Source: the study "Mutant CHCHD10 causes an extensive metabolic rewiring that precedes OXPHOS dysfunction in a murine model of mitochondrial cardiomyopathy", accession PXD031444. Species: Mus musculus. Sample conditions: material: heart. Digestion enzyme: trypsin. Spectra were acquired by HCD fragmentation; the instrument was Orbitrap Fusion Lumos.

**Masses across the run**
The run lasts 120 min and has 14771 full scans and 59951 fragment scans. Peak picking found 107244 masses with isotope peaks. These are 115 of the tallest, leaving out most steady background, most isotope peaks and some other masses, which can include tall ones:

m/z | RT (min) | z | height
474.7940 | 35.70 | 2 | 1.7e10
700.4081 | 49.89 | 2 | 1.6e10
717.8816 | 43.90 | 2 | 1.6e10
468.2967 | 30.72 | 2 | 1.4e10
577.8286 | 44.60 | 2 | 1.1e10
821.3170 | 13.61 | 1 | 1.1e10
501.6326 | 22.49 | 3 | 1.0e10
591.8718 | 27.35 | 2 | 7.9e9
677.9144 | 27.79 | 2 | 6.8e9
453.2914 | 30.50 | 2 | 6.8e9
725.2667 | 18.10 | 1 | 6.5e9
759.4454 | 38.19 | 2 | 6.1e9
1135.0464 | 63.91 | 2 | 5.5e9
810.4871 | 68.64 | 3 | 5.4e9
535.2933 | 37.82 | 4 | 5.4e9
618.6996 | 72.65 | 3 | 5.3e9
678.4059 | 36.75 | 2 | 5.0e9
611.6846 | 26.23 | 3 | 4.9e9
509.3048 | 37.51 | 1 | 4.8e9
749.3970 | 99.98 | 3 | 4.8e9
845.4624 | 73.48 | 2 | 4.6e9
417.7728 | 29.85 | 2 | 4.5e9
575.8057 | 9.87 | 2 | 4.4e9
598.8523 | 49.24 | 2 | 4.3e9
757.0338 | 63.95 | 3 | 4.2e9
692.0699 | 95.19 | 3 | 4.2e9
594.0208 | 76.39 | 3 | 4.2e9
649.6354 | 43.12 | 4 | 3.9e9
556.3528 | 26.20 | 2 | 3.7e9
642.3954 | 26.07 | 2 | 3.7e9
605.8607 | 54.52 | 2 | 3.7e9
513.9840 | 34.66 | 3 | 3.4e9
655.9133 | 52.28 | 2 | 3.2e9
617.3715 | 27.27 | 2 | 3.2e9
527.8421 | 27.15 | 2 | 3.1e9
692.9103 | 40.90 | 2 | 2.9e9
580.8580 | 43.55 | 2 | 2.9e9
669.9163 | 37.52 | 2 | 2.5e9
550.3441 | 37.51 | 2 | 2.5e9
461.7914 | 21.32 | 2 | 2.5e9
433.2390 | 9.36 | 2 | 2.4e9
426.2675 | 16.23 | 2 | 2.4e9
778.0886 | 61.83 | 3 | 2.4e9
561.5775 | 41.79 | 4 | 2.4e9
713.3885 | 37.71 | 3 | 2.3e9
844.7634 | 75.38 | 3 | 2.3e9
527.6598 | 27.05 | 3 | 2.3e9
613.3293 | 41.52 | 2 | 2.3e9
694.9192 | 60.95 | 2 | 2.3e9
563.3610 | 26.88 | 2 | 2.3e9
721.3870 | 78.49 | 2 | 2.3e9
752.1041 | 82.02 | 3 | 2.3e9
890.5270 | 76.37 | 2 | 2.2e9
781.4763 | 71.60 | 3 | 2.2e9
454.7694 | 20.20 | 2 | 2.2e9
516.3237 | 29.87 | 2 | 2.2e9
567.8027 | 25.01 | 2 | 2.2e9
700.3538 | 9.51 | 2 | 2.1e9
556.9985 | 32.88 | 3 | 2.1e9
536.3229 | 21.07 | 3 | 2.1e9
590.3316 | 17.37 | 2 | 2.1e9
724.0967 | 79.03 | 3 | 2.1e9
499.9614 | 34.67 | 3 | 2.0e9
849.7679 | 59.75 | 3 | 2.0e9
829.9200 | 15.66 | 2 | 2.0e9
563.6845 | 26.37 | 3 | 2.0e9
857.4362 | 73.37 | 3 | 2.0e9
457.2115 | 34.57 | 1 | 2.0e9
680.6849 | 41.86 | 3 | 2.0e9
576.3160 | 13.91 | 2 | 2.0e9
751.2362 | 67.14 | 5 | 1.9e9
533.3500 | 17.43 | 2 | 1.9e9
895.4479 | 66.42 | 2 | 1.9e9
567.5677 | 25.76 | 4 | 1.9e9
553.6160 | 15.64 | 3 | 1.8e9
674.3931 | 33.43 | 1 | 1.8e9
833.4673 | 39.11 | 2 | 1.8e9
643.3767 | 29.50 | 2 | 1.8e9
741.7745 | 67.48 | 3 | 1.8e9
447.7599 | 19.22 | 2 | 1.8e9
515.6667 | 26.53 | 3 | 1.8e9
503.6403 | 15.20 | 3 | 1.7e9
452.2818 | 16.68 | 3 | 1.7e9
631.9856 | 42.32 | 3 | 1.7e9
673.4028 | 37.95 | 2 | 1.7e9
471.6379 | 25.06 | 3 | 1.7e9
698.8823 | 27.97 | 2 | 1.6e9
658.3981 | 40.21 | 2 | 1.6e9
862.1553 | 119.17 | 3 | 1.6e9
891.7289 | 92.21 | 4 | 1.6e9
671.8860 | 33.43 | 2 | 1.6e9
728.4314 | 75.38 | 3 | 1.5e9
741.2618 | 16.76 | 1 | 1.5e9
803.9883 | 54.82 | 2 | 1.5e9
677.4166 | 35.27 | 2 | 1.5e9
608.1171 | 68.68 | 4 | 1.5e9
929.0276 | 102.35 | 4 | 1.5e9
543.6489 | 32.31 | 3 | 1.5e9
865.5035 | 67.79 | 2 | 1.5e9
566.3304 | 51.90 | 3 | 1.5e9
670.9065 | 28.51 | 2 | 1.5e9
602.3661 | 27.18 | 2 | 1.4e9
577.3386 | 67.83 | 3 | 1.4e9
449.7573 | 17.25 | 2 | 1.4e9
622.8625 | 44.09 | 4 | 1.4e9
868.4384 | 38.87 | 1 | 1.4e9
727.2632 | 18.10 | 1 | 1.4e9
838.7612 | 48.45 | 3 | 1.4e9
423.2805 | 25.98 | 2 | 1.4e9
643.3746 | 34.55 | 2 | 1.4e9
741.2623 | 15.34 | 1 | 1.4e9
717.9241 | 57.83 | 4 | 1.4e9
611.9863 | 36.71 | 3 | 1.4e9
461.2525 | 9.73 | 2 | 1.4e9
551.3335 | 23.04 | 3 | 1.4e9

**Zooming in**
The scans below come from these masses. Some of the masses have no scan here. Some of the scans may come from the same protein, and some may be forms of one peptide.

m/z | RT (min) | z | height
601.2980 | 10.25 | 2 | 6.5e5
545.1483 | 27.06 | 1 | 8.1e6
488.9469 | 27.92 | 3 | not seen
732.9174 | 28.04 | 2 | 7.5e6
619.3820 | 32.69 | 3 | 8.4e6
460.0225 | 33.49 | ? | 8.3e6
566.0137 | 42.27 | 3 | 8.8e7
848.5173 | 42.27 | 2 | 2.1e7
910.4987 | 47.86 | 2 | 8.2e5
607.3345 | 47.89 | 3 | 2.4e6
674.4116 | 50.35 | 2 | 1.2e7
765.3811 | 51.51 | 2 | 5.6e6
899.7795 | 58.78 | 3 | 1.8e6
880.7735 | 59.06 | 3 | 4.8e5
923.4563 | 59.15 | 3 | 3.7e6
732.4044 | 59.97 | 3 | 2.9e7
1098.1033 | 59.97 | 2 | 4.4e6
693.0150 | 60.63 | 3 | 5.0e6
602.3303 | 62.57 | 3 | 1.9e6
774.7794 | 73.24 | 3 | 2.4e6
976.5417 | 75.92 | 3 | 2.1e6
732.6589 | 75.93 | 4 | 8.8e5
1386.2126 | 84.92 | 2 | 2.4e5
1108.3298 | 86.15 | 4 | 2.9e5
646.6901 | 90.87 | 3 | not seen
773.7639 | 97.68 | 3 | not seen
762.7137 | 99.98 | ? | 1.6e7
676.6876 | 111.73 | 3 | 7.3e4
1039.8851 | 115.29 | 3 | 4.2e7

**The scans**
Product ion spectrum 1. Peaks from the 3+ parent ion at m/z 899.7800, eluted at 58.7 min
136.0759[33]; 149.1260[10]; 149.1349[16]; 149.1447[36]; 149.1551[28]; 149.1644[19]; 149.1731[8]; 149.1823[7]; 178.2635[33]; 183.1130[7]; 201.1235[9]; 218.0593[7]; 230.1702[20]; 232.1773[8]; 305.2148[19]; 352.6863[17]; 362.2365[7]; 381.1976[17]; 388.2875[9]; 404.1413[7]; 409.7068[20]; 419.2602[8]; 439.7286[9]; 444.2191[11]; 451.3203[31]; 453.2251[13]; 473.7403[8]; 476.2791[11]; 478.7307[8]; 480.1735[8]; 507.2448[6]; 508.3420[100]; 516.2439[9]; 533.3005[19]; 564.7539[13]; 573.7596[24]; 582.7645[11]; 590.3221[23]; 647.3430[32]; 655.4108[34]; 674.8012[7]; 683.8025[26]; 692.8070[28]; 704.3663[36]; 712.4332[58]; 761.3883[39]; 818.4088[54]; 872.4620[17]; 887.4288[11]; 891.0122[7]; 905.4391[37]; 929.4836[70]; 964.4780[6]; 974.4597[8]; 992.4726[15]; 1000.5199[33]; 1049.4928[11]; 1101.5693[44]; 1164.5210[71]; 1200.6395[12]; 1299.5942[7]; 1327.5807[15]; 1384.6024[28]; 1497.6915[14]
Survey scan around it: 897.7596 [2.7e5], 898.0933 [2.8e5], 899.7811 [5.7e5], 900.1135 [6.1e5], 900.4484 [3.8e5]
Putative peptide: (tmtpro)-GGGGGGGGGSSGDYGLVTAGC(cam)GFGK(tmtpro) (0.99)
From: Protein phosphatase PTC7 homolog (Pptc7, Q6NVE9)
Ions assigned:
136.0759: immonium Y
183.1130: internal-VT-H2O
201.1235: internal-VT
218.0593: internal-GC(cam)
305.2148: cleaved tag
362.2365: b1
419.2602: b2
451.3203: y1
476.2791: b3
508.3420: y2
533.3005: b4
590.3221: b5
647.3430: b6
655.4108: y3
704.3663: b7
712.4332: y4
761.3883: b8
818.4088: b9
872.4620: y5
887.4288: b10-H2O
905.4391: b10
929.4836: y6
964.4780: a11
974.4597: b11-H2O
992.4726: b11
1000.5199: y7
1049.4928: b12
1101.5693: y8
1164.5210: b13
1200.6395: y9
1299.5942: a14
1327.5807: b14
1384.6024: b15
1497.6915: b16

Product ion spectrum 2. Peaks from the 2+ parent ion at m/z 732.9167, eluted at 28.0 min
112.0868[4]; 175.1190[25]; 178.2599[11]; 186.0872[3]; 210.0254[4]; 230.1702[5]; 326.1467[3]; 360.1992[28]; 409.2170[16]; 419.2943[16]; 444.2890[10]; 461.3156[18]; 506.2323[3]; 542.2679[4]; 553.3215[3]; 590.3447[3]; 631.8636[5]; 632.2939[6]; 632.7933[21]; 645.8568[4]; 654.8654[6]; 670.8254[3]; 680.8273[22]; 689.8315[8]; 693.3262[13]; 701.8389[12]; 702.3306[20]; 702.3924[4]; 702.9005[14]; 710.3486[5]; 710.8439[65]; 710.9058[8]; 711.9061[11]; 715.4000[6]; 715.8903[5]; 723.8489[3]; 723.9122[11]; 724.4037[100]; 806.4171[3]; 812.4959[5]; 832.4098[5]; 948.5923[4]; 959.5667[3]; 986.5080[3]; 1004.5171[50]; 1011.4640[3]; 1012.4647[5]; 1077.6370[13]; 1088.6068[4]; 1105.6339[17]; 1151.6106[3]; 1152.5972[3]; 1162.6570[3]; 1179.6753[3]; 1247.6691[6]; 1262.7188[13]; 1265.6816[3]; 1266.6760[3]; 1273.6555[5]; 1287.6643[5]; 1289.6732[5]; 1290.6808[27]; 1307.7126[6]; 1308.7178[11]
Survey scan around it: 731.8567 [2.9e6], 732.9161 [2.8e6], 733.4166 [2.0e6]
Putative peptide: (tmtpro)-RPTGLFEGQR (0.99)
From: Phosphoglucomutase-like protein 5 (Pgm5, Q8BZF8)
Ions assigned:
112.0868: immonium R-NH3
175.1190: y1
360.1992: y3
461.3156: b1
553.3215: b7++
645.8568: b9++
723.9122: precursor-H2O++
724.4037: precursor-NH3++
806.4171: y7
812.4959: b5-NH3
959.5667: b6-NH3
986.5080: y9-H2O
1004.5171: y9
1077.6370: a7
1088.6068: b7-NH3
1105.6339: b7
1162.6570: b8

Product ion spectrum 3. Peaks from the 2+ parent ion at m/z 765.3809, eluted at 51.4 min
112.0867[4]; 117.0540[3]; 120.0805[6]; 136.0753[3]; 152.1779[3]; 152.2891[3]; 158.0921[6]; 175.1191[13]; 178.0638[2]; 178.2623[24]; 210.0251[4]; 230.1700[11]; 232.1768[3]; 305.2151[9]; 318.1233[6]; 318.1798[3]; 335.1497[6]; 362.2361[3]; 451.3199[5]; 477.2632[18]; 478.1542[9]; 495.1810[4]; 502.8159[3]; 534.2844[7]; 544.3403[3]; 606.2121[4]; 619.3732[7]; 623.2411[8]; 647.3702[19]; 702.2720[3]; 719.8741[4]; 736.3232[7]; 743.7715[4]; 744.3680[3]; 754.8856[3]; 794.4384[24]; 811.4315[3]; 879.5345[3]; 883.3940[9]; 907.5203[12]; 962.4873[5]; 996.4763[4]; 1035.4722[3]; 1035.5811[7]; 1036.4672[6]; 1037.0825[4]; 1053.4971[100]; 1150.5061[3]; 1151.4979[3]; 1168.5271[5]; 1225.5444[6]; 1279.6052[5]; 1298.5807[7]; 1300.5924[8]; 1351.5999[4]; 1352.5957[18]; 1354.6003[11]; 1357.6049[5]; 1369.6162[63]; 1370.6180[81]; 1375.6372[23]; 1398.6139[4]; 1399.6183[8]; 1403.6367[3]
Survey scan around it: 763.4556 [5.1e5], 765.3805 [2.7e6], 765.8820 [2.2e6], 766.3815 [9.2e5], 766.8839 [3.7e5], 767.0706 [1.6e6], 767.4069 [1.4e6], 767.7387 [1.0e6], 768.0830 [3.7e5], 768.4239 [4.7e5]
Putative peptide: (tmtpro)-GDGLFLQC(cam)C(cam)R (0.99)
From: Isocitrate dehydrogenase [NAD] subunit gamma 1, mitochondrial (Idh3g, P70404)
Ions assigned:
112.0867: immonium R-NH3
120.0805: immonium F
158.0921: y1-NH3
175.1191: y1
305.2151: cleaved tag
318.1233: y2-NH3
318.1798: internal-GLF
335.1497: y2
362.2361: b1
477.2632: b2
478.1542: y3-NH3
495.1810: y3
534.2844: b3
606.2121: y4-NH3
619.3732: a4
623.2411: y4
647.3702: b4
736.3232: y5
794.4384: b5
883.3940: y6
907.5203: b6
996.4763: y7
1035.5811: b7
1036.4672: y8-NH3
1053.4971: y8
1150.5061: y9-H2O
1151.4979: y9-NH3
1168.5271: y9

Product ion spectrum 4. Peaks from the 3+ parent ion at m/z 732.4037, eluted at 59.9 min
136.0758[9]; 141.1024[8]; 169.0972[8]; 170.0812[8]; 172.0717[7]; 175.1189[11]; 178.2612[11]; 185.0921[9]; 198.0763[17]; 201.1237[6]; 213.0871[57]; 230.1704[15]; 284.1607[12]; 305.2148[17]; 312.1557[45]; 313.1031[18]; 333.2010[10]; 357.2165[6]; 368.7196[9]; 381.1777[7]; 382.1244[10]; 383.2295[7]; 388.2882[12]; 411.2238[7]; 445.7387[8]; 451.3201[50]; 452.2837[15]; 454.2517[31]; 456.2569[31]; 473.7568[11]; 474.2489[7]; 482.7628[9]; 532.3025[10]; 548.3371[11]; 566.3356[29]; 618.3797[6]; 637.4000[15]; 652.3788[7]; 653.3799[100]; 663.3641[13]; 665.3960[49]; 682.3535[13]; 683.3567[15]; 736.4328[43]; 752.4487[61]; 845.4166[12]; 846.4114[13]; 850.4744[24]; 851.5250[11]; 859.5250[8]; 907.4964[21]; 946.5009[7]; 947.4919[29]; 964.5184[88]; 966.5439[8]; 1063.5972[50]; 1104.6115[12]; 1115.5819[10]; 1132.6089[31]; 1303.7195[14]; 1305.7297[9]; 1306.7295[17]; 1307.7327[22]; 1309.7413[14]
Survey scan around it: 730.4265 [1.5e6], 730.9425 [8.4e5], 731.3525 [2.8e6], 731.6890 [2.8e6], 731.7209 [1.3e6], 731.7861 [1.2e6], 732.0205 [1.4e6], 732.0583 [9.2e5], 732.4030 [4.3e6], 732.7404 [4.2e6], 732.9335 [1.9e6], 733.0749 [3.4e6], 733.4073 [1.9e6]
Putative peptide: (tmtpro)-FNVANGGPAPDVVSDK(tmtpro) (0.99)
From: Phosphoglucomutase-like protein 5 (Pgm5, Q8BZF8)
Ions assigned:
141.1024: internal-PA-CO
169.0972: internal-PA
172.0717: internal-NG
185.0921: internal-PD-CO
213.0871: internal-PD
305.2148: cleaved tag
312.1557: internal-PDV
381.1777: internal-PAPD
411.2238: internal-PDVV
451.3201: y1
452.2837: b1
532.3025: y7++
548.3371: y2-H2O
637.4000: a3
653.3799: y3
665.3960: b3
736.4328: b4
752.4487: y4
850.4744: b5
851.5250: y5
907.4964: b6
946.5009: b7-H2O
947.4919: b7-NH3
964.5184: b7
966.5439: y6
1063.5972: y7
1104.6115: a9
1115.5819: b9-NH3
1132.6089: b9

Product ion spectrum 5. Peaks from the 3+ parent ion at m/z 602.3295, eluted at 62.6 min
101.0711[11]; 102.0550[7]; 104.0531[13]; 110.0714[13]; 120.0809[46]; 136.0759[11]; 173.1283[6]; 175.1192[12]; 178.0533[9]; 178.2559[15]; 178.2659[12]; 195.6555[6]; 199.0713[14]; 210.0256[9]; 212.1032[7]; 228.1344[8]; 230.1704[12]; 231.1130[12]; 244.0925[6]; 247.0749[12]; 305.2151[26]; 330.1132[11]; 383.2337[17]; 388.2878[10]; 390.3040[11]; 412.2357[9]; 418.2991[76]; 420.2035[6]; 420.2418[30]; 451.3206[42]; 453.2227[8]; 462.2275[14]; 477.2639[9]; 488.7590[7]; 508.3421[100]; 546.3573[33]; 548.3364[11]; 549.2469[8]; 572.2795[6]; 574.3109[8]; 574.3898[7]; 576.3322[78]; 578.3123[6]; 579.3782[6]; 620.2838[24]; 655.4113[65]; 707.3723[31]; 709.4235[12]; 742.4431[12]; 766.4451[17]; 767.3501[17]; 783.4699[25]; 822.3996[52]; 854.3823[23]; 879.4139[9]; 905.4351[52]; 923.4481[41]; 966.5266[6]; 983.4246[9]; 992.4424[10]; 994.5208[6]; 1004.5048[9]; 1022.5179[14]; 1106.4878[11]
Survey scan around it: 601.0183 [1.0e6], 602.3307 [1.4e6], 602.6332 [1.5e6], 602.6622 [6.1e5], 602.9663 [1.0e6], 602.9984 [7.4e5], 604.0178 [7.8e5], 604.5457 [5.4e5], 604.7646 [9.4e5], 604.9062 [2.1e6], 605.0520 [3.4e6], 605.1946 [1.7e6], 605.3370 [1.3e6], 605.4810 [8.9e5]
Putative peptide: (tmtpro)-N(deam)GVMDTVQFGK(tmtpro) (0.99)
From: MICOS complex subunit Mic27 (Apool, Q78IK4)
Ions assigned:
101.0711: immonium Q
104.0531: immonium M
120.0809: immonium F
228.1344: internal-VQ
247.0749: internal-MD
305.2151: cleaved tag
420.2418: b1
451.3206: y1
477.2639: b2
508.3421: y2
548.3364: a3
576.3322: b3
655.4113: y3
707.3723: b4
766.4451: y4-NH3
783.4699: y4
822.3996: b5
905.4351: b6-H2O
923.4481: b6
994.5208: a7
1004.5048: b7-H2O
1022.5179: b7

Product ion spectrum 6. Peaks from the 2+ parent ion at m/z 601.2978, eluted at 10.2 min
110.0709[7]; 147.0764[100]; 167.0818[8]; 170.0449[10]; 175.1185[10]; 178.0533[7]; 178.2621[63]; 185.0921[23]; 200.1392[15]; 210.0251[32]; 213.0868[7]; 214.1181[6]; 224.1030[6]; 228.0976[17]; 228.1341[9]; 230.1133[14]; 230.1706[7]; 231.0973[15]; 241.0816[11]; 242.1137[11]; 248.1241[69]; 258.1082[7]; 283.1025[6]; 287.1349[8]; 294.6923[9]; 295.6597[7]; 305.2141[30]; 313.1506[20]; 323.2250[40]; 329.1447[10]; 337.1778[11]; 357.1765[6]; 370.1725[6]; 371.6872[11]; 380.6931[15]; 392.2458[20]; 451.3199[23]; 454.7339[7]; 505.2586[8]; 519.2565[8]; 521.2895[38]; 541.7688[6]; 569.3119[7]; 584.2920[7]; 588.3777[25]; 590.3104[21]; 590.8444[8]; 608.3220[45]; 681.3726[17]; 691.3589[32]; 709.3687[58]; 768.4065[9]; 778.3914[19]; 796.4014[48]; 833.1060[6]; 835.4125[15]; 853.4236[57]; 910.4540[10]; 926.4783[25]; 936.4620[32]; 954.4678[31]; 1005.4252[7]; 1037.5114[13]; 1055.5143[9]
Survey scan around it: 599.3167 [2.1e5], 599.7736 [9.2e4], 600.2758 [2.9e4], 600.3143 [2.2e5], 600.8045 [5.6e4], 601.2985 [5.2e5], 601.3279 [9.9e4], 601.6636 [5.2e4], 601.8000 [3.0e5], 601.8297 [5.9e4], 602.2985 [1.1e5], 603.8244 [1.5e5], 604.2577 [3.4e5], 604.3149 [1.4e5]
Putative peptide: (tmtpro)-SESTSGTTQ (0.99)
From: MICOS complex subunit Mic27 (Apool, Q78IK4)
Ions assigned:
147.0764: y1
230.1133: y2-H2O
231.0973: y2-NH3
248.1241: y2
305.2141: cleaved tag
392.2458: b1
521.2895: b2
590.3104: b3-H2O
608.3220: b3
681.3726: a4
691.3589: b4-H2O
709.3687: b4
768.4065: a5
778.3914: b5-H2O
796.4014: b5
835.4125: b6-H2O
853.4236: b6
926.4783: a7
936.4620: b7-H2O
954.4678: b7
1037.5114: b8-H2O
1055.5143: b8

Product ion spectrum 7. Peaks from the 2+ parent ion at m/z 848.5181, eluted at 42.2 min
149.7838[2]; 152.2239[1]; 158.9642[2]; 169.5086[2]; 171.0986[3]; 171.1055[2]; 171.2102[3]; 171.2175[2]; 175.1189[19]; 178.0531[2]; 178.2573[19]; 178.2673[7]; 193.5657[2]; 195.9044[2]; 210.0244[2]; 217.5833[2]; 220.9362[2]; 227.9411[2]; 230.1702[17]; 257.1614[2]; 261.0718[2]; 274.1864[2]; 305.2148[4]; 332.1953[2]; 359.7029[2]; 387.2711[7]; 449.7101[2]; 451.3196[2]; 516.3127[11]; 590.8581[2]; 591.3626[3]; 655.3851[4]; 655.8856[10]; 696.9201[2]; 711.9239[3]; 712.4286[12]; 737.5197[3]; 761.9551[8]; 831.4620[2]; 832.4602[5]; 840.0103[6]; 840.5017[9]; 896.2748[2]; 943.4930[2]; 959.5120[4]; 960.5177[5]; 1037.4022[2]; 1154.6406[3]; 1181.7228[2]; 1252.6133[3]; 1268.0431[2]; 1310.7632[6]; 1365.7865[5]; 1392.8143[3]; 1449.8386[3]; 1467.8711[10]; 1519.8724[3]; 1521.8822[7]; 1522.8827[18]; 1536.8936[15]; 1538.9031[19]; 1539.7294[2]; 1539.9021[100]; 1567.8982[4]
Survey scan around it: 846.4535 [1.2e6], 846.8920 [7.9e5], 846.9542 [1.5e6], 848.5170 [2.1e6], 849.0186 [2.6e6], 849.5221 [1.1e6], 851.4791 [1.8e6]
Putative peptide: (tmtpro)-K(tmtpro)QSVEEIVR (0.99)
From: Phosphoglucomutase-like protein 5 (Pgm5, Q8BZF8)
Ions assigned:
175.1189: y1
257.1614: y2-NH3
274.1864: y2
305.2148: cleaved tag
387.2711: y3
516.3127: y4
590.8581: b5++
591.3626: b5++ M+1
655.3851: b6++
711.9239: b7++
737.5197: b1
831.4620: y7
840.0103: precursor-NH3++
959.5120: y8

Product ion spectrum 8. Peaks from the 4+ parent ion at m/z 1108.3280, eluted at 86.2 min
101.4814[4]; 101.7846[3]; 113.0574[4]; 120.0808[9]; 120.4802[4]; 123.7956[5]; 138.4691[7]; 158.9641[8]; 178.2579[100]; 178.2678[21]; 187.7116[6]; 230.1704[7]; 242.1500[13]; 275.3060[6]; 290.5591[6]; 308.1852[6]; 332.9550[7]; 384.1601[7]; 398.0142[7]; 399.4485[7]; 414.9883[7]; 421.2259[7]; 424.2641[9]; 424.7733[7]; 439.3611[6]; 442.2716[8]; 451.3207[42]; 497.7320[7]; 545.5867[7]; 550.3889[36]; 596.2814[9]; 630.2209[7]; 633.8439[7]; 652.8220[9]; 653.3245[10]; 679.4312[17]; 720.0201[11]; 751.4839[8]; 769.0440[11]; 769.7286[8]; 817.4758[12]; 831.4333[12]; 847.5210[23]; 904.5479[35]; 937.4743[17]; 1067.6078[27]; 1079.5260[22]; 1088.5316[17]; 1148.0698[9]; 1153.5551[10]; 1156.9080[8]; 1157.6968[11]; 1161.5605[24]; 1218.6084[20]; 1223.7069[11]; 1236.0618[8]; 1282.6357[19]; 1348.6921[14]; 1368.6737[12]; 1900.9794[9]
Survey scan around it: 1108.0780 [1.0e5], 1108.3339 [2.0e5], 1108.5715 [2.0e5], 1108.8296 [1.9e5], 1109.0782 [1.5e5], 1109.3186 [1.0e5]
Putative peptide: (tmtpro)-HFAC(cam)EQNLLSR(cit)PDGSASFLQGDTSVLAGVYGPAEVK(tmtpro) (0.25) or (tmtpro)-HFAC(cam)EQN(deam)LLSRPDGSASFLQGDTSVLAGVYGPAEVK(tmtpro) (0.05) or none of these (0.70)
From: Exosome complex component RRP46 (Exosc5, Q9CRA8), if the peptide is right
Ions assigned (top candidate):
120.0808: immonium F
242.1500: internal-LQ
424.2641: y5++
442.2716: b1
451.3207: y1
550.3889: y2
596.2814: b7++
652.8220: b8++
653.3245: b8++ M+1
679.4312: y3
831.4333: b11++
847.5210: y5
904.5479: y6
937.4743: b13++
1067.6078: y7
1079.5260: b17-H2O++
1088.5316: b17++
1153.5551: b18-NH3++
1218.6084: b19++
1223.7069: y9
1282.6357: b20++
1368.6737: b22++

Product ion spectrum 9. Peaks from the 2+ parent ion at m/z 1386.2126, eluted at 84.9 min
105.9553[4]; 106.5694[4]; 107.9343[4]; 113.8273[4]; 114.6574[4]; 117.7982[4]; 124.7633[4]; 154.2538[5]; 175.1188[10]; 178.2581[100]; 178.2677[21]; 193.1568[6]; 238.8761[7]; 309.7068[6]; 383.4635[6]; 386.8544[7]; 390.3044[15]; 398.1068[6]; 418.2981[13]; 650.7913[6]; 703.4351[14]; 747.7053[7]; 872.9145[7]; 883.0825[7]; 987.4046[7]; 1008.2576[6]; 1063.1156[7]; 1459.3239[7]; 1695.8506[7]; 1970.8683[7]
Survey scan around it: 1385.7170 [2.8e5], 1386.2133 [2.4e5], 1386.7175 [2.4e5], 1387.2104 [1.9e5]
Putative peptide: unidentified

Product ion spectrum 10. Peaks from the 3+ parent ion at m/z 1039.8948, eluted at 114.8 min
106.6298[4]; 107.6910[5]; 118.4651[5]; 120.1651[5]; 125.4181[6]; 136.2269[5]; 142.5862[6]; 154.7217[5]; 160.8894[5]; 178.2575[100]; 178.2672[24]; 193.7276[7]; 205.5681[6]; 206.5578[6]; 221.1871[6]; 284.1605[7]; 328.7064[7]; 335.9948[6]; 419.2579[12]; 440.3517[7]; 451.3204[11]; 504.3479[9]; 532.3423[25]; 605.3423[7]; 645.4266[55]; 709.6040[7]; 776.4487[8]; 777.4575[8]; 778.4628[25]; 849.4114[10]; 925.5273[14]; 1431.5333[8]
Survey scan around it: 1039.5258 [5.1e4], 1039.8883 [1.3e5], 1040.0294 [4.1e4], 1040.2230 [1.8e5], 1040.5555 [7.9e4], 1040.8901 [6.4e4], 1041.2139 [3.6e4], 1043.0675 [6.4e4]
Putative peptide: no reliable match

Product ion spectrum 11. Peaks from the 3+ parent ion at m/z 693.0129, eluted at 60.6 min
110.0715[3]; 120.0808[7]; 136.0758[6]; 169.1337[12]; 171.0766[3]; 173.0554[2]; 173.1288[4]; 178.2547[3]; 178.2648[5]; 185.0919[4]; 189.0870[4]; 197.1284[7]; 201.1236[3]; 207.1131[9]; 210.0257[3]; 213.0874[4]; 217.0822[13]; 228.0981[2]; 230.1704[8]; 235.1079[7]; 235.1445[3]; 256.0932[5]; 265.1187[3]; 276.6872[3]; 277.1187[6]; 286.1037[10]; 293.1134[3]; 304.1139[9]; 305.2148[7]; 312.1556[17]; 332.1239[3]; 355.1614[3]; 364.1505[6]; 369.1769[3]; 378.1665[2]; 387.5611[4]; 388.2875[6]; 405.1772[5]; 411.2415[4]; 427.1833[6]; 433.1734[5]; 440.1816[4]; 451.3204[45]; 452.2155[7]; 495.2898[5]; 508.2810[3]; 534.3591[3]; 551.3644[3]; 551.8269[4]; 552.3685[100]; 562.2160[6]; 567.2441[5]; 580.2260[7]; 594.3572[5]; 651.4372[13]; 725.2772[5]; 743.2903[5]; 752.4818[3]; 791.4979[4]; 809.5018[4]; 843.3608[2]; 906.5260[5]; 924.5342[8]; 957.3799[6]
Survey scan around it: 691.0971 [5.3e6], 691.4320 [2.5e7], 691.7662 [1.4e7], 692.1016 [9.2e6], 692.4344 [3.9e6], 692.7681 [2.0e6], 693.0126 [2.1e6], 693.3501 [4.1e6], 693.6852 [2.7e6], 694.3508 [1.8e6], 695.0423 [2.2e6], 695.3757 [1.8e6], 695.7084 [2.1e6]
Putative peptide: TDSFEYVDPVDGTVTK(tmtpro) (0.99)
From: Phosphoglucomutase-like protein 5 (Pgm5, Q8BZF8)
Ions assigned:
120.0808: immonium F
136.0758: immonium Y
169.1337: internal-PV-CO
173.0554: internal-DG
173.1288: internal-TV-CO
185.0919: internal-DP-CO
189.0870: a2
197.1284: internal-PV
201.1236: internal-TV
207.1131: internal-SF-CO
213.0874: internal-DP
217.0822: b2
235.1079: internal-SF
265.1187: internal-EY-CO
276.6872: y2++
277.1187: internal-FE
286.1037: b3-H2O
293.1134: internal-EY
304.1139: b3
305.2148: cleaved tag
312.1556: internal-VDP
364.1505: internal-SFE
369.1769: internal-PVDG
378.1665: internal-YVD
427.1833: internal-DPVD
433.1734: b4-H2O
440.1816: internal-FEY
451.3204: y1
534.3591: y2-H2O
551.8269: y8-H2O++
552.3685: y2
562.2160: b5-H2O
580.2260: b5
651.4372: y3
725.2772: b6-H2O
743.2903: b6
752.4818: y4
791.4979: y5-H2O
809.5018: y5
906.5260: y6-H2O
924.5342: y6
957.3799: b8

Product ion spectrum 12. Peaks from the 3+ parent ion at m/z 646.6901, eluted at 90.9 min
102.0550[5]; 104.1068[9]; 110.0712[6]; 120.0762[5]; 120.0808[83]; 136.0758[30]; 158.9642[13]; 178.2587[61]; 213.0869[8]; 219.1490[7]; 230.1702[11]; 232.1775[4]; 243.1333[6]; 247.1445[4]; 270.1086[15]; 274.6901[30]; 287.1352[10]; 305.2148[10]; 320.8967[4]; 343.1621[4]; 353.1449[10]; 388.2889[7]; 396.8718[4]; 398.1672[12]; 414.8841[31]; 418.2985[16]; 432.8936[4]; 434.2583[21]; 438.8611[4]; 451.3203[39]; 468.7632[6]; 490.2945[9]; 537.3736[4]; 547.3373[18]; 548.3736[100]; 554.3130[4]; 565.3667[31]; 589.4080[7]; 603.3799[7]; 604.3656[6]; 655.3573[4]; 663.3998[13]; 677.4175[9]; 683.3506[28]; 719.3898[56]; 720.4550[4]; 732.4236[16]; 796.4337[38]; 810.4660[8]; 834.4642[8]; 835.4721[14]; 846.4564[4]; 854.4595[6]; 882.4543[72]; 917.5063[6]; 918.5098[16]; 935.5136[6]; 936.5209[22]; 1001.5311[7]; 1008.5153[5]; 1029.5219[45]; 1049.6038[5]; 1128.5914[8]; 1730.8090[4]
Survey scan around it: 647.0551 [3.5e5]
Putative peptide: (tmtpro)-ELGDYFVFDPK(tmtpro) (0.99)
From: Protein diaphanous homolog 1 (Diaph1, O08808)
Ions assigned:
102.0550: immonium E
120.0808: immonium F
136.0758: immonium Y
213.0869: internal-DP
219.1490: internal-FV-CO
247.1445: internal-FV
274.6901: y2++
305.2148: cleaved tag
434.2583: b1
451.3203: y1
547.3373: b2
548.3736: y2
604.3656: b3
663.3998: y3
719.3898: b4
810.4660: y4
854.4595: a5
882.4543: b5
1001.5311: a6
1029.5219: b6
1128.5914: b7

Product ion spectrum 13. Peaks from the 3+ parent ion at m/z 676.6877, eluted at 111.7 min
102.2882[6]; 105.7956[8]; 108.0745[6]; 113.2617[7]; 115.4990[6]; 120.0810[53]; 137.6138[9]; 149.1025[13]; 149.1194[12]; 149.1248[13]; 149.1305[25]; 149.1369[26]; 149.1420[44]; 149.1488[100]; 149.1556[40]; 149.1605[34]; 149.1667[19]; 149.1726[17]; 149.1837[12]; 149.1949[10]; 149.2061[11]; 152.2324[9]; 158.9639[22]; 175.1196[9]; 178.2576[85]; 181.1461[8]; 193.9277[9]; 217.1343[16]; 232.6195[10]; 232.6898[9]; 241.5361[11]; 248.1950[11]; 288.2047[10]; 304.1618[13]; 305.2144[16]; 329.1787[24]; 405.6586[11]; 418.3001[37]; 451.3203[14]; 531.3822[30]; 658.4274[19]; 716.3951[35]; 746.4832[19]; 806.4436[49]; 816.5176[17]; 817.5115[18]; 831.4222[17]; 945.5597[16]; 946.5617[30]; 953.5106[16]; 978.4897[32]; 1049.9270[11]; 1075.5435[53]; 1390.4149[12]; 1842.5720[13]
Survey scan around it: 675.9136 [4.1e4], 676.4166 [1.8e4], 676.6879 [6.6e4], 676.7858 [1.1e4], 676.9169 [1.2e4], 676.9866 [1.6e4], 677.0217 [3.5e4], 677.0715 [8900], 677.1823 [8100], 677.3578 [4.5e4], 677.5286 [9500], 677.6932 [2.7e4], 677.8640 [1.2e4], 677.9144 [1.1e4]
Putative peptide: (tmtpro)-LIC(cam)DFPFDGLLEER (0.99)
From: Vam6/Vps39-like protein (Vps39, Q8R5L3)
Ions assigned:
120.0810: immonium F
175.1196: y1
304.1618: y2
305.2144: cleaved tag
418.3001: b1
531.3822: b2
716.3951: y6
806.4436: b4
831.4222: y7
953.5106: b5
978.4897: y8
1075.5435: y9

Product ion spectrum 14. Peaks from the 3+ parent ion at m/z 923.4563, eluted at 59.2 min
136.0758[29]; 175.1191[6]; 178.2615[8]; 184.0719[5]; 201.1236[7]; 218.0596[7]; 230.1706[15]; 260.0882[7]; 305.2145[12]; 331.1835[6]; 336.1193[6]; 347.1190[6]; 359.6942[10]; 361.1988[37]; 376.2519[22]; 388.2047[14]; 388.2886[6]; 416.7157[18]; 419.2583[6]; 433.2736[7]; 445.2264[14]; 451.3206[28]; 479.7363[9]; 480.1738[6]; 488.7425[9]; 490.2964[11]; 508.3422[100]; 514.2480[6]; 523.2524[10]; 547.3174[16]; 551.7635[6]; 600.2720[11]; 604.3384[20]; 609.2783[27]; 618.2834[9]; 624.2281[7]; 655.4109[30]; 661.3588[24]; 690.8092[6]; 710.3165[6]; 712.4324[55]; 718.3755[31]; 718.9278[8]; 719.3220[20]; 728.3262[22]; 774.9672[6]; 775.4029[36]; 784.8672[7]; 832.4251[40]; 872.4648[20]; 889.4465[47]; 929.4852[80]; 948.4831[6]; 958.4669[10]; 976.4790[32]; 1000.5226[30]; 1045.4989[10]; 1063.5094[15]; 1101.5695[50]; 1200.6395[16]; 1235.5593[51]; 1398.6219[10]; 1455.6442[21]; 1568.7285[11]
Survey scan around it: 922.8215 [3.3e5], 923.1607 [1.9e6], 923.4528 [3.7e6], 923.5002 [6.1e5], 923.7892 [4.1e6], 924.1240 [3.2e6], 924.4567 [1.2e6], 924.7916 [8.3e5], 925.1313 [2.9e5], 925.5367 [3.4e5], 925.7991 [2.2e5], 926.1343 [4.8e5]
Against scan 1, this peptide measures about 71.03 Da heavier. Recurring here: that scan's y2, y3, y4, y5, y6, y7, y8 and y9. Moved by the same mass: that scan's b1 to 433.2736 (b2 here), b2 to 490.2964 (b3 here), b3 to 547.3174 (b4 here), b4 to 604.3384 (b5 here), b5 to 661.3588 (b6 here).
Putative peptide: (tmtpro)-AGGGGGGGGGSSGDYGLVTAGC(cam)GFGK(tmtpro) (0.99)
From: Protein phosphatase PTC7 homolog (Pptc7, Q6NVE9)
Ions assigned:
136.0758: immonium Y
201.1236: internal-VT
218.0596: internal-GC(cam)
260.0882: internal-SGD
305.2145: cleaved tag
336.1193: internal-GDY
347.1190: internal-SSGD
376.2519: b1
433.2736: b2
451.3206: y1
490.2964: b3
508.3422: y2
547.3174: b4
604.3384: b5
655.4109: y3
661.3588: b6
712.4324: y4
718.3755: b7
775.4029: b8
832.4251: b9
872.4648: y5
889.4465: b10
929.4852: y6
948.4831: a11
958.4669: b11-H2O
976.4790: b11
1000.5226: y7
1045.4989: b12-H2O
1063.5094: b12
1101.5695: y8
1200.6395: y9
1235.5593: b14
1398.6219: b15
1455.6442: b16
1568.7285: b17

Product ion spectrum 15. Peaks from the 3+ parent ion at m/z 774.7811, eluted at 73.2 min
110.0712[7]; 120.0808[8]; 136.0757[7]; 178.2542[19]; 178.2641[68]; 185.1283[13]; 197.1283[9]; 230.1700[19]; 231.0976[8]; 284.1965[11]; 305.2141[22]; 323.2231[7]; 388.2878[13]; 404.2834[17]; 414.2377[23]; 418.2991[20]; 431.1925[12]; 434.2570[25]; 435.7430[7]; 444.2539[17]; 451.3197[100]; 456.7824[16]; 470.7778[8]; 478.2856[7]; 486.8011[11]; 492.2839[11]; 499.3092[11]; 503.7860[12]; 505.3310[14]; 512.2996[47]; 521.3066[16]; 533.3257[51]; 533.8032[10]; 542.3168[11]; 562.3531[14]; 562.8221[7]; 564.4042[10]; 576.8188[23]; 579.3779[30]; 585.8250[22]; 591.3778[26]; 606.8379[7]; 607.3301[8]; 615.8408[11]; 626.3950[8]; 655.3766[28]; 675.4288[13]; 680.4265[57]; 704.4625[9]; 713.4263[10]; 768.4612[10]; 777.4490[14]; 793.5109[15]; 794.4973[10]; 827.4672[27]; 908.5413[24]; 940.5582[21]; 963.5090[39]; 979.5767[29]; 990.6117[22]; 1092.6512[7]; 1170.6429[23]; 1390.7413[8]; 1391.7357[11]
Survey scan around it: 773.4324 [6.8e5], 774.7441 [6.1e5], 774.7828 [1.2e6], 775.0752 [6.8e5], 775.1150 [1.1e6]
Putative peptide: unassigned

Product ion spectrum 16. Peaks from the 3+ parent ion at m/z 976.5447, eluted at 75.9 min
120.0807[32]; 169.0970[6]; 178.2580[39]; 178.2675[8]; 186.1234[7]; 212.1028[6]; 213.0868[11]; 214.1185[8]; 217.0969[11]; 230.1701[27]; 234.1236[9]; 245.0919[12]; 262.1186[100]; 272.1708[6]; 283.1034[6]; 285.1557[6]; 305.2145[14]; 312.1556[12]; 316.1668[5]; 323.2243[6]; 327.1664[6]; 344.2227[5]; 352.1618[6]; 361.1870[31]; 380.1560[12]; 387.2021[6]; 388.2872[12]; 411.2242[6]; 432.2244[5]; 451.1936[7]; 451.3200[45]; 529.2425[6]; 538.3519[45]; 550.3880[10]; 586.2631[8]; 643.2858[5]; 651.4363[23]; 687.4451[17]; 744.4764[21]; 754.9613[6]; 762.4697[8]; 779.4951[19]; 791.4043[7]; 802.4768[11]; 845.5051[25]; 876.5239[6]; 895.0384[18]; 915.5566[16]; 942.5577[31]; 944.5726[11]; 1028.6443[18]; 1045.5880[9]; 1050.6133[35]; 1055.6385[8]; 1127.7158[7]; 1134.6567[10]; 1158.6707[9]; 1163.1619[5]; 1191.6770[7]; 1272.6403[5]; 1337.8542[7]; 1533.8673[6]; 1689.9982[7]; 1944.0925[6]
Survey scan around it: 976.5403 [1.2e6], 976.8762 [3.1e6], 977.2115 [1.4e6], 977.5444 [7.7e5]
Putative peptide: FNVANGGPAPDVVSDK(tmtpro)IYQISK(tmtpro) (0.99)
From: Phosphoglucomutase-like protein 5 (Pgm5, Q8BZF8)
Ions assigned:
120.0807: immonium F
169.0970: internal-PA
186.1234: internal-NV-CO
212.1028: internal-GGP
213.0868: internal-PD
214.1185: internal-NV
234.1236: a2
245.0919: b2-NH3
262.1186: b2
285.1557: internal-NVA
305.2145: cleaved tag
312.1556: internal-PDV
361.1870: b3
411.2242: internal-PDVV
432.2244: b4
451.3200: y1
529.2425: b5-NH3
538.3519: y2
586.2631: b6-NH3
643.2858: b7-NH3
651.4363: y3
744.4764: y7++
762.4697: y4-NH3
779.4951: y4
845.5051: y9++
895.0384: y10++
942.5577: y5
944.5726: y11++
1050.6133: y13++
1055.6385: y6
1134.6567: y15++
1163.1619: y16++
1191.6770: y17++
1689.9982: y9

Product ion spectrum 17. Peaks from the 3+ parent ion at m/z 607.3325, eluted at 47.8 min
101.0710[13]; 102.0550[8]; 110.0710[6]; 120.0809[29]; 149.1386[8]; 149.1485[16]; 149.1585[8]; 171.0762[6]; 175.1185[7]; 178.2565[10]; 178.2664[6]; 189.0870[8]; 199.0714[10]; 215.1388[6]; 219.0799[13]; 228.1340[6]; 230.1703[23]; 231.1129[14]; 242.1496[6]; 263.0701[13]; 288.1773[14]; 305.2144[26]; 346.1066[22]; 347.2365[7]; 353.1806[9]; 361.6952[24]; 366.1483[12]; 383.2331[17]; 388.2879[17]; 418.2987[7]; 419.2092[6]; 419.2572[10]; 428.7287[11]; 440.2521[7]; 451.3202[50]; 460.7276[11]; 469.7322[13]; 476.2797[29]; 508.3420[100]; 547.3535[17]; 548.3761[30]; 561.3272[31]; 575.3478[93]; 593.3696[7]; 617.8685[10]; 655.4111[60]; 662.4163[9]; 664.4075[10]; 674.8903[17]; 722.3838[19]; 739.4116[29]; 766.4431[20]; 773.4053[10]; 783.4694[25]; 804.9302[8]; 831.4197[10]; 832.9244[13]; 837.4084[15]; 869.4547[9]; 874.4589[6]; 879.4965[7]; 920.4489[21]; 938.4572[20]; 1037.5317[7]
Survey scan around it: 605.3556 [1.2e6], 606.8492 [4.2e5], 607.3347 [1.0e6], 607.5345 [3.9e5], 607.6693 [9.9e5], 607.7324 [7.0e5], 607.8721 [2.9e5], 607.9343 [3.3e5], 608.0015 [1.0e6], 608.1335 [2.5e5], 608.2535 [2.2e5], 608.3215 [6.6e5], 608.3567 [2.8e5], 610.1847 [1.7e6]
Relative to scan 5, the neutral mass is about 15.01 Da heavier. The peaks in common include that scan's y1, y2, y3 and y4. Shifted by that mass: scan 5's b4 to 722.3838, b5 to 837.4084, b6 to 938.4572, b7 to 1037.5317.
Putative peptide: (tmtpro)-NGVM(ox)DTVQFGK(tmtpro) (0.99)
From: MICOS complex subunit Mic27 (Apool, Q78IK4)
Ions assigned:
101.0710: immonium Q
120.0809: immonium F
228.1340: internal-VQ
263.0701: internal-M(ox)D
305.2144: cleaved tag
419.2572: b1
451.3202: y1
476.2797: b2
508.3420: y2
547.3535: a3
575.3478: b3
655.4111: y3
722.3838: b4
766.4431: y4-NH3
783.4694: y4
837.4084: b5
874.4589: b6-CH4SO
920.4489: b6-H2O
938.4572: b6
1037.5317: b7

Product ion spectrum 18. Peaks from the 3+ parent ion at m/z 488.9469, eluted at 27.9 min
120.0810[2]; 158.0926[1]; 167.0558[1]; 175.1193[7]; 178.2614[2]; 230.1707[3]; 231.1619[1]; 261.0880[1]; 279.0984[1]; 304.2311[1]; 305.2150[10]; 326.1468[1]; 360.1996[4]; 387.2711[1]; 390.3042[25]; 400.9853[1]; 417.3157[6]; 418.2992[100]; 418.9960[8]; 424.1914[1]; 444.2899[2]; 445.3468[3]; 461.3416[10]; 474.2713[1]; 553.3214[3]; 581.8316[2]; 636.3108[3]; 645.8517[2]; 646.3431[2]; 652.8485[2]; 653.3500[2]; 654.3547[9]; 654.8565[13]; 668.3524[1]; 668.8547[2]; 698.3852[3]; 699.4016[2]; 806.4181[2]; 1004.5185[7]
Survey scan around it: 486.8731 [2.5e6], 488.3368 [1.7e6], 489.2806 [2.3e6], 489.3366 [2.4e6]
Same neutral mass as scan 2, at another charge and at about the same time. Recurring here: that scan's b7++, y1, y3, y7 and y9.
Putative peptide: (tmtpro)-RPTGLFEGQR (0.90)
From: Phosphoglucomutase-like protein 5 (Pgm5, Q8BZF8)
Ions assigned:
120.0810: immonium F
158.0926: y1-NH3
175.1193: y1
231.1619: b1++
305.2150: cleaved tag
360.1996: y3
553.3214: b7++
581.8316: b8++
636.3108: y5
806.4181: y7
1004.5185: y9

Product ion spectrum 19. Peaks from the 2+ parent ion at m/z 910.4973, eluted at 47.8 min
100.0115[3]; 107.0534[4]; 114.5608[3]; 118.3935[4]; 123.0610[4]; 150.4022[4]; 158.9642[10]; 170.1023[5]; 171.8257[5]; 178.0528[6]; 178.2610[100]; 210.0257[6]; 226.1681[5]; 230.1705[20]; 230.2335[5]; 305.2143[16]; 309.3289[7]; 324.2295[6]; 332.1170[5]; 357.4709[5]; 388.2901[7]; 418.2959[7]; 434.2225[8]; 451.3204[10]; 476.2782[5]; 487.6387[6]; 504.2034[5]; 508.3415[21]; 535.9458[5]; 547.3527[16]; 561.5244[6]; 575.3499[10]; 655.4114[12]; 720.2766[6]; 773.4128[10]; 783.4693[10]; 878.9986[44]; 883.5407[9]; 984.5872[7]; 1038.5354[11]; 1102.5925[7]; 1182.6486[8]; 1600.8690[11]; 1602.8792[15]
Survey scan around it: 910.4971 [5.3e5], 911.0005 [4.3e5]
The same neutral mass as scan 17, at another charge and at about the same time. Recurring here: that scan's b2, b3, y1, y2, y3 and y4.
Putative peptide: (tmtpro)-NGVM(ox)DTVQFGK(tmtpro) (0.99)
From: MICOS complex subunit Mic27 (Apool, Q78IK4)
Ions assigned:
305.2143: cleaved tag
451.3204: y1
476.2782: b2
508.3415: y2
547.3527: a3
575.3499: b3
655.4114: y3
773.4128: b5-CH4SO
783.4693: y4

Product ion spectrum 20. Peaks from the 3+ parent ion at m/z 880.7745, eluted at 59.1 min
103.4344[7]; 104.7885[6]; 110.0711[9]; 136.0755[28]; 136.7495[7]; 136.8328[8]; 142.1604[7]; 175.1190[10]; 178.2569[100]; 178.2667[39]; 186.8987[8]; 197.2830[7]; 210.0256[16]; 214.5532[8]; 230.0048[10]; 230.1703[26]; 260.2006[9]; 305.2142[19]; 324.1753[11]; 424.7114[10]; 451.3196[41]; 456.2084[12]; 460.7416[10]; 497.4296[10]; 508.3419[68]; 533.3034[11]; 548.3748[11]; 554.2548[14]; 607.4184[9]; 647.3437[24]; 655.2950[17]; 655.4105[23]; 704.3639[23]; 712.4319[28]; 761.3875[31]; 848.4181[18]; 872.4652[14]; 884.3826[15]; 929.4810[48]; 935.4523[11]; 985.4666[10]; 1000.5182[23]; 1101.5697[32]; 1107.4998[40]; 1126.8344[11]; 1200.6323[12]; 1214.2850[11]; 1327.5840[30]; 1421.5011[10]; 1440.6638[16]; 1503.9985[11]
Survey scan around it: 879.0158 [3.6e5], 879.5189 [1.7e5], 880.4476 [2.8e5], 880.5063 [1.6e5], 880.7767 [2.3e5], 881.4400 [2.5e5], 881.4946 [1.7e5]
Against scan 1, the neutral mass is about 57.02 Da lighter. The peaks in common include scan 1's y2, y3, y4, y5, y6, y7, y8 and y9. Shifted by that mass: that scan's b10 to 848.4181 (b9 here), b11 to 935.4523 (b10 here), b13 to 1107.4998 (b12 here), b15 to 1327.5840 (b14 here), b16 to 1440.6638 (b15 here).
Putative peptide: (tmtpro)-GGGGGGGGSSGDYGLVTAGC(cam)GFGK(tmtpro) (0.99)
From: Protein phosphatase PTC7 homolog (Pptc7, Q6NVE9)
Ions assigned:
136.0755: immonium Y
305.2142: cleaved tag
451.3196: y1
508.3419: y2
533.3034: b4
647.3437: b6
655.4105: y3
704.3639: b7
712.4319: y4
761.3875: b8
848.4181: b9
872.4652: y5
929.4810: y6
935.4523: b10
1000.5182: y7
1101.5697: y8
1107.4998: b12
1200.6323: y9
1327.5840: b14
1440.6638: b15

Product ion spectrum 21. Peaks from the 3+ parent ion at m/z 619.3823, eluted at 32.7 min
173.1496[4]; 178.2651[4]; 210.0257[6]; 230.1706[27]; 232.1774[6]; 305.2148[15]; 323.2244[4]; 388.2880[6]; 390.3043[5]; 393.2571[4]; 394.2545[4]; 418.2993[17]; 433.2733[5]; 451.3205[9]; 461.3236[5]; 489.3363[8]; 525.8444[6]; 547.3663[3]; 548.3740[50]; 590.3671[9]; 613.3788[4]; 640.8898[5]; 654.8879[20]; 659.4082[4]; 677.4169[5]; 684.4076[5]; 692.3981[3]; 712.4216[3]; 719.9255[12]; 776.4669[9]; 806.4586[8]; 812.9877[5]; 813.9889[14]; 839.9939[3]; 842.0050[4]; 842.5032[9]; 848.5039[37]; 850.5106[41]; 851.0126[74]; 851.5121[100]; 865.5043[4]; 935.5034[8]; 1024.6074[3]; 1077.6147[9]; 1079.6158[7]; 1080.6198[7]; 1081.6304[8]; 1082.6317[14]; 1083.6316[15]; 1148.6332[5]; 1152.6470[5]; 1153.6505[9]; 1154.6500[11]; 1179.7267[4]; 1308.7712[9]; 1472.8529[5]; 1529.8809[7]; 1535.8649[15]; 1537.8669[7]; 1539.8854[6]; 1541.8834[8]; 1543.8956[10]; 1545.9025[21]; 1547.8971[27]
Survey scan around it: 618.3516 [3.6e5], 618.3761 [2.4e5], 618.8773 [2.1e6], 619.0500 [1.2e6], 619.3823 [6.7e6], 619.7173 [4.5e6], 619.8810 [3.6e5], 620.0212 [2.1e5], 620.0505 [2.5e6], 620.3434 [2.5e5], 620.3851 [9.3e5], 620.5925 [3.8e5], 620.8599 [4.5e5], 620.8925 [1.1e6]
Putative peptide: (tmtpro)-LAK(tmtpro)EEEPK(tmtpro) (0.99)
From: MICOS complex subunit Mic27 (Apool, Q78IK4)
Ions assigned:
305.2148: cleaved tag
390.3043: a1
418.2993: b1
451.3205: y1
461.3236: b3++
489.3363: b2
525.8444: b4++
548.3740: y2
590.3671: b5++
613.3788: precursor-H2O+++
654.8879: b6++
659.4082: y3-H2O
677.4169: y3
684.4076: y6++
719.9255: y7++
806.4586: y4
935.5034: y5
1179.7267: b5
1308.7712: b6

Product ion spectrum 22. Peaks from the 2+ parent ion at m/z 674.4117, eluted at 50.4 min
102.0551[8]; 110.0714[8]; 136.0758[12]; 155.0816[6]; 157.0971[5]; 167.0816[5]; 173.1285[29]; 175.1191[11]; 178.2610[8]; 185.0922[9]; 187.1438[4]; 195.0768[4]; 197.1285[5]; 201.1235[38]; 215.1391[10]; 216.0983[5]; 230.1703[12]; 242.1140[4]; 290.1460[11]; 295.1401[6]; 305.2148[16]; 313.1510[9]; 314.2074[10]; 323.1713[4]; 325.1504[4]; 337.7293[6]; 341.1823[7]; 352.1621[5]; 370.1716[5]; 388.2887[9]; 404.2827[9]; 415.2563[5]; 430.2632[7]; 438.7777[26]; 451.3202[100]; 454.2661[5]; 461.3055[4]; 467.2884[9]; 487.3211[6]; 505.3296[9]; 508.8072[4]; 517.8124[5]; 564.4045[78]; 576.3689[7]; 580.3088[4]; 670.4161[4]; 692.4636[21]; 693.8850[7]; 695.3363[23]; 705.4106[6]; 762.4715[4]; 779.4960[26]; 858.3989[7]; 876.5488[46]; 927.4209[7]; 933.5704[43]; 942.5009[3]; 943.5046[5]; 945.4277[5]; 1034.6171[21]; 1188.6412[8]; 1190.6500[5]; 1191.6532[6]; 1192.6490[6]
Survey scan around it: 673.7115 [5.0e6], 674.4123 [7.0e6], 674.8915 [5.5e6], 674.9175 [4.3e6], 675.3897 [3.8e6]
Putative peptide: SLLTGPSQLK(tmtpro) (0.99)
From: Phosphoglucomutase-like protein 5 (Pgm5, Q8BZF8)
Ions assigned:
155.0816: internal-GP
157.0971: internal-PS-CO
167.0816: internal-PS-H2O
173.1285: a2
185.0922: internal-PS
187.1438: internal-LT-CO
197.1285: internal-LT-H2O
201.1235: b2
215.1391: internal-LT
216.0983: internal-SQ
242.1140: internal-GPS
295.1401: internal-PSQ-H2O
305.2148: cleaved tag
313.1510: internal-PSQ
314.2074: b3
370.1716: internal-GPSQ
415.2563: b4
430.2632: y5-NH3++
438.7777: y5++
451.3202: y1
454.2661: b5-H2O
467.2884: y6++
508.8072: y7-H2O++
517.8124: y7++
564.4045: y2
692.4636: y3
762.4715: y4-NH3
779.4960: y4
876.5488: y5
933.5704: y6
1034.6171: y7

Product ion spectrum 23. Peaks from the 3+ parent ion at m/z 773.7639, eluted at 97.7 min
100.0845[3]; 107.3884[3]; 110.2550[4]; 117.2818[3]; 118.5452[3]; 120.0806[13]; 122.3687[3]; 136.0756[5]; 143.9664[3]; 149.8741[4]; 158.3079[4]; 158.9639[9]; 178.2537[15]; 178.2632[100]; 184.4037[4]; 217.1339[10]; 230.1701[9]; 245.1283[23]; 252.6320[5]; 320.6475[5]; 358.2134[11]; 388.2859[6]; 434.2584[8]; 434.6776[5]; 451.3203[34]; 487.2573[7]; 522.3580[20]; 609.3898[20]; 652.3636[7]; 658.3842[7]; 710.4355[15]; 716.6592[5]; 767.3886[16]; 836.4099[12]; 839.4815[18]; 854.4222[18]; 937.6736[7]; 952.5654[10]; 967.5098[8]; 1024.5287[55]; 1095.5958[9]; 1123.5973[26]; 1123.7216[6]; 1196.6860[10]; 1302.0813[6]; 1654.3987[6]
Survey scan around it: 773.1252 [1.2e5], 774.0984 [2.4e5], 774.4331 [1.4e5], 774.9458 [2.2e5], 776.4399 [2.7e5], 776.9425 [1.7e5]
Putative peptide: (tmtpro)-EFADSLGVPFLETSAK(tmtpro) (0.99)
From: Ras-related protein Rab-1B (Rab1b, Q9D1G1)
Ions assigned:
120.0806: immonium F
217.1339: internal-PF-CO
245.1283: internal-PF
358.2134: internal-PFL
434.2584: b1
451.3203: y1
487.2573: internal-PFLE
522.3580: y2
609.3898: y3
652.3636: b3
710.4355: y4
767.3886: b4
836.4099: b5-H2O
839.4815: y5
854.4222: b5
952.5654: y6
967.5098: b6
1024.5287: b7
1095.5958: a8
1123.5973: b8
1196.6860: y8

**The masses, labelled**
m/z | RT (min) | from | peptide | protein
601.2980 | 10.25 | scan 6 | (tmtpro)-SESTSGTTQ | Apool
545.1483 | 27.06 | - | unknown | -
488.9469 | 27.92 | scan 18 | (tmtpro)-RPTGLFEGQR | Pgm5
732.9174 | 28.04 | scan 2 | (tmtpro)-RPTGLFEGQR | Pgm5
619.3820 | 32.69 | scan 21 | (tmtpro)-LAK(tmtpro)EEEPK(tmtpro) | Apool
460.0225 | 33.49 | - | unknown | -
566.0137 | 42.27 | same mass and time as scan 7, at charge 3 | (tmtpro)-K(tmtpro)QSVEEIVR | Pgm5
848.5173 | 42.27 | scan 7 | (tmtpro)-K(tmtpro)QSVEEIVR | Pgm5
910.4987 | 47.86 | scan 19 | (tmtpro)-NGVM(ox)DTVQFGK(tmtpro) | Apool
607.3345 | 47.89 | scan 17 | (tmtpro)-NGVM(ox)DTVQFGK(tmtpro) | Apool
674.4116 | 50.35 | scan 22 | SLLTGPSQLK(tmtpro) | Pgm5
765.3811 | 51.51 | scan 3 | (tmtpro)-GDGLFLQC(cam)C(cam)R | Idh3g
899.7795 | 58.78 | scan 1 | (tmtpro)-GGGGGGGGGSSGDYGLVTAGC(cam)GFGK(tmtpro) | Pptc7
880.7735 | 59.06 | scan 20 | (tmtpro)-GGGGGGGGSSGDYGLVTAGC(cam)GFGK(tmtpro) | Pptc7
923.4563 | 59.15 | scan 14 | (tmtpro)-AGGGGGGGGGSSGDYGLVTAGC(cam)GFGK(tmtpro) | Pptc7
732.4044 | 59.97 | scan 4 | (tmtpro)-FNVANGGPAPDVVSDK(tmtpro) | Pgm5
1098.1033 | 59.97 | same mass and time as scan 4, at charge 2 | (tmtpro)-FNVANGGPAPDVVSDK(tmtpro) | Pgm5
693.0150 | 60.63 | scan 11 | TDSFEYVDPVDGTVTK(tmtpro) | Pgm5
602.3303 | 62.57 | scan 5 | (tmtpro)-N(deam)GVMDTVQFGK(tmtpro) | Apool
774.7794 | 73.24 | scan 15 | unknown | -
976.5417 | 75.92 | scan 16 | FNVANGGPAPDVVSDK(tmtpro)IYQISK(tmtpro) | Pgm5
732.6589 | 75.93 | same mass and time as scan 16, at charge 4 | FNVANGGPAPDVVSDK(tmtpro)IYQISK(tmtpro) | Pgm5
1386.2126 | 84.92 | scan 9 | unknown | -
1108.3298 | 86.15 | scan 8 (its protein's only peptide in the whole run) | (tmtpro)-HFAC(cam)EQNLLSR(cit)PDGSASFLQGDTSVLAGVYGPAEVK(tmtpro) (only a guess) | Exosc5, if the peptide is right (rests on one peptide)
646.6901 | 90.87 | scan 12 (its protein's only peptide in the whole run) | (tmtpro)-ELGDYFVFDPK(tmtpro) | Diaph1 (rests on one peptide)
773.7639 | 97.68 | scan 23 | (tmtpro)-EFADSLGVPFLETSAK(tmtpro) | Rab1b
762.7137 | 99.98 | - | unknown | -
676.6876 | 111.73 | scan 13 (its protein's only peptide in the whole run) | (tmtpro)-LIC(cam)DFPFDGLLEER | Vps39 (rests on one peptide)
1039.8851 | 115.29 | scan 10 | unknown | -

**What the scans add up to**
- Scans 1, 14 and 20: 3 peptides of Protein phosphatase PTC7 homolog (Pptc7, Q6NVE9). These scans cover residues 26-51 of its 310 residues.
- Scans 2, 4, 7, 11, 16, 18 and 22: 6 peptides of Phosphoglucomutase-like protein 5 (Pgm5, Q8BZF8). These scans cover residues 29-38, 136-157, 215-224, 411-419 and 476-491 of its 567 residues.
- Scans 5, 6, 17, 19 and 21: 3 peptides of MICOS complex subunit Mic27 (Apool, Q78IK4). These scans cover residues 25-32, 88-98 and 232-240 of its 265 residues.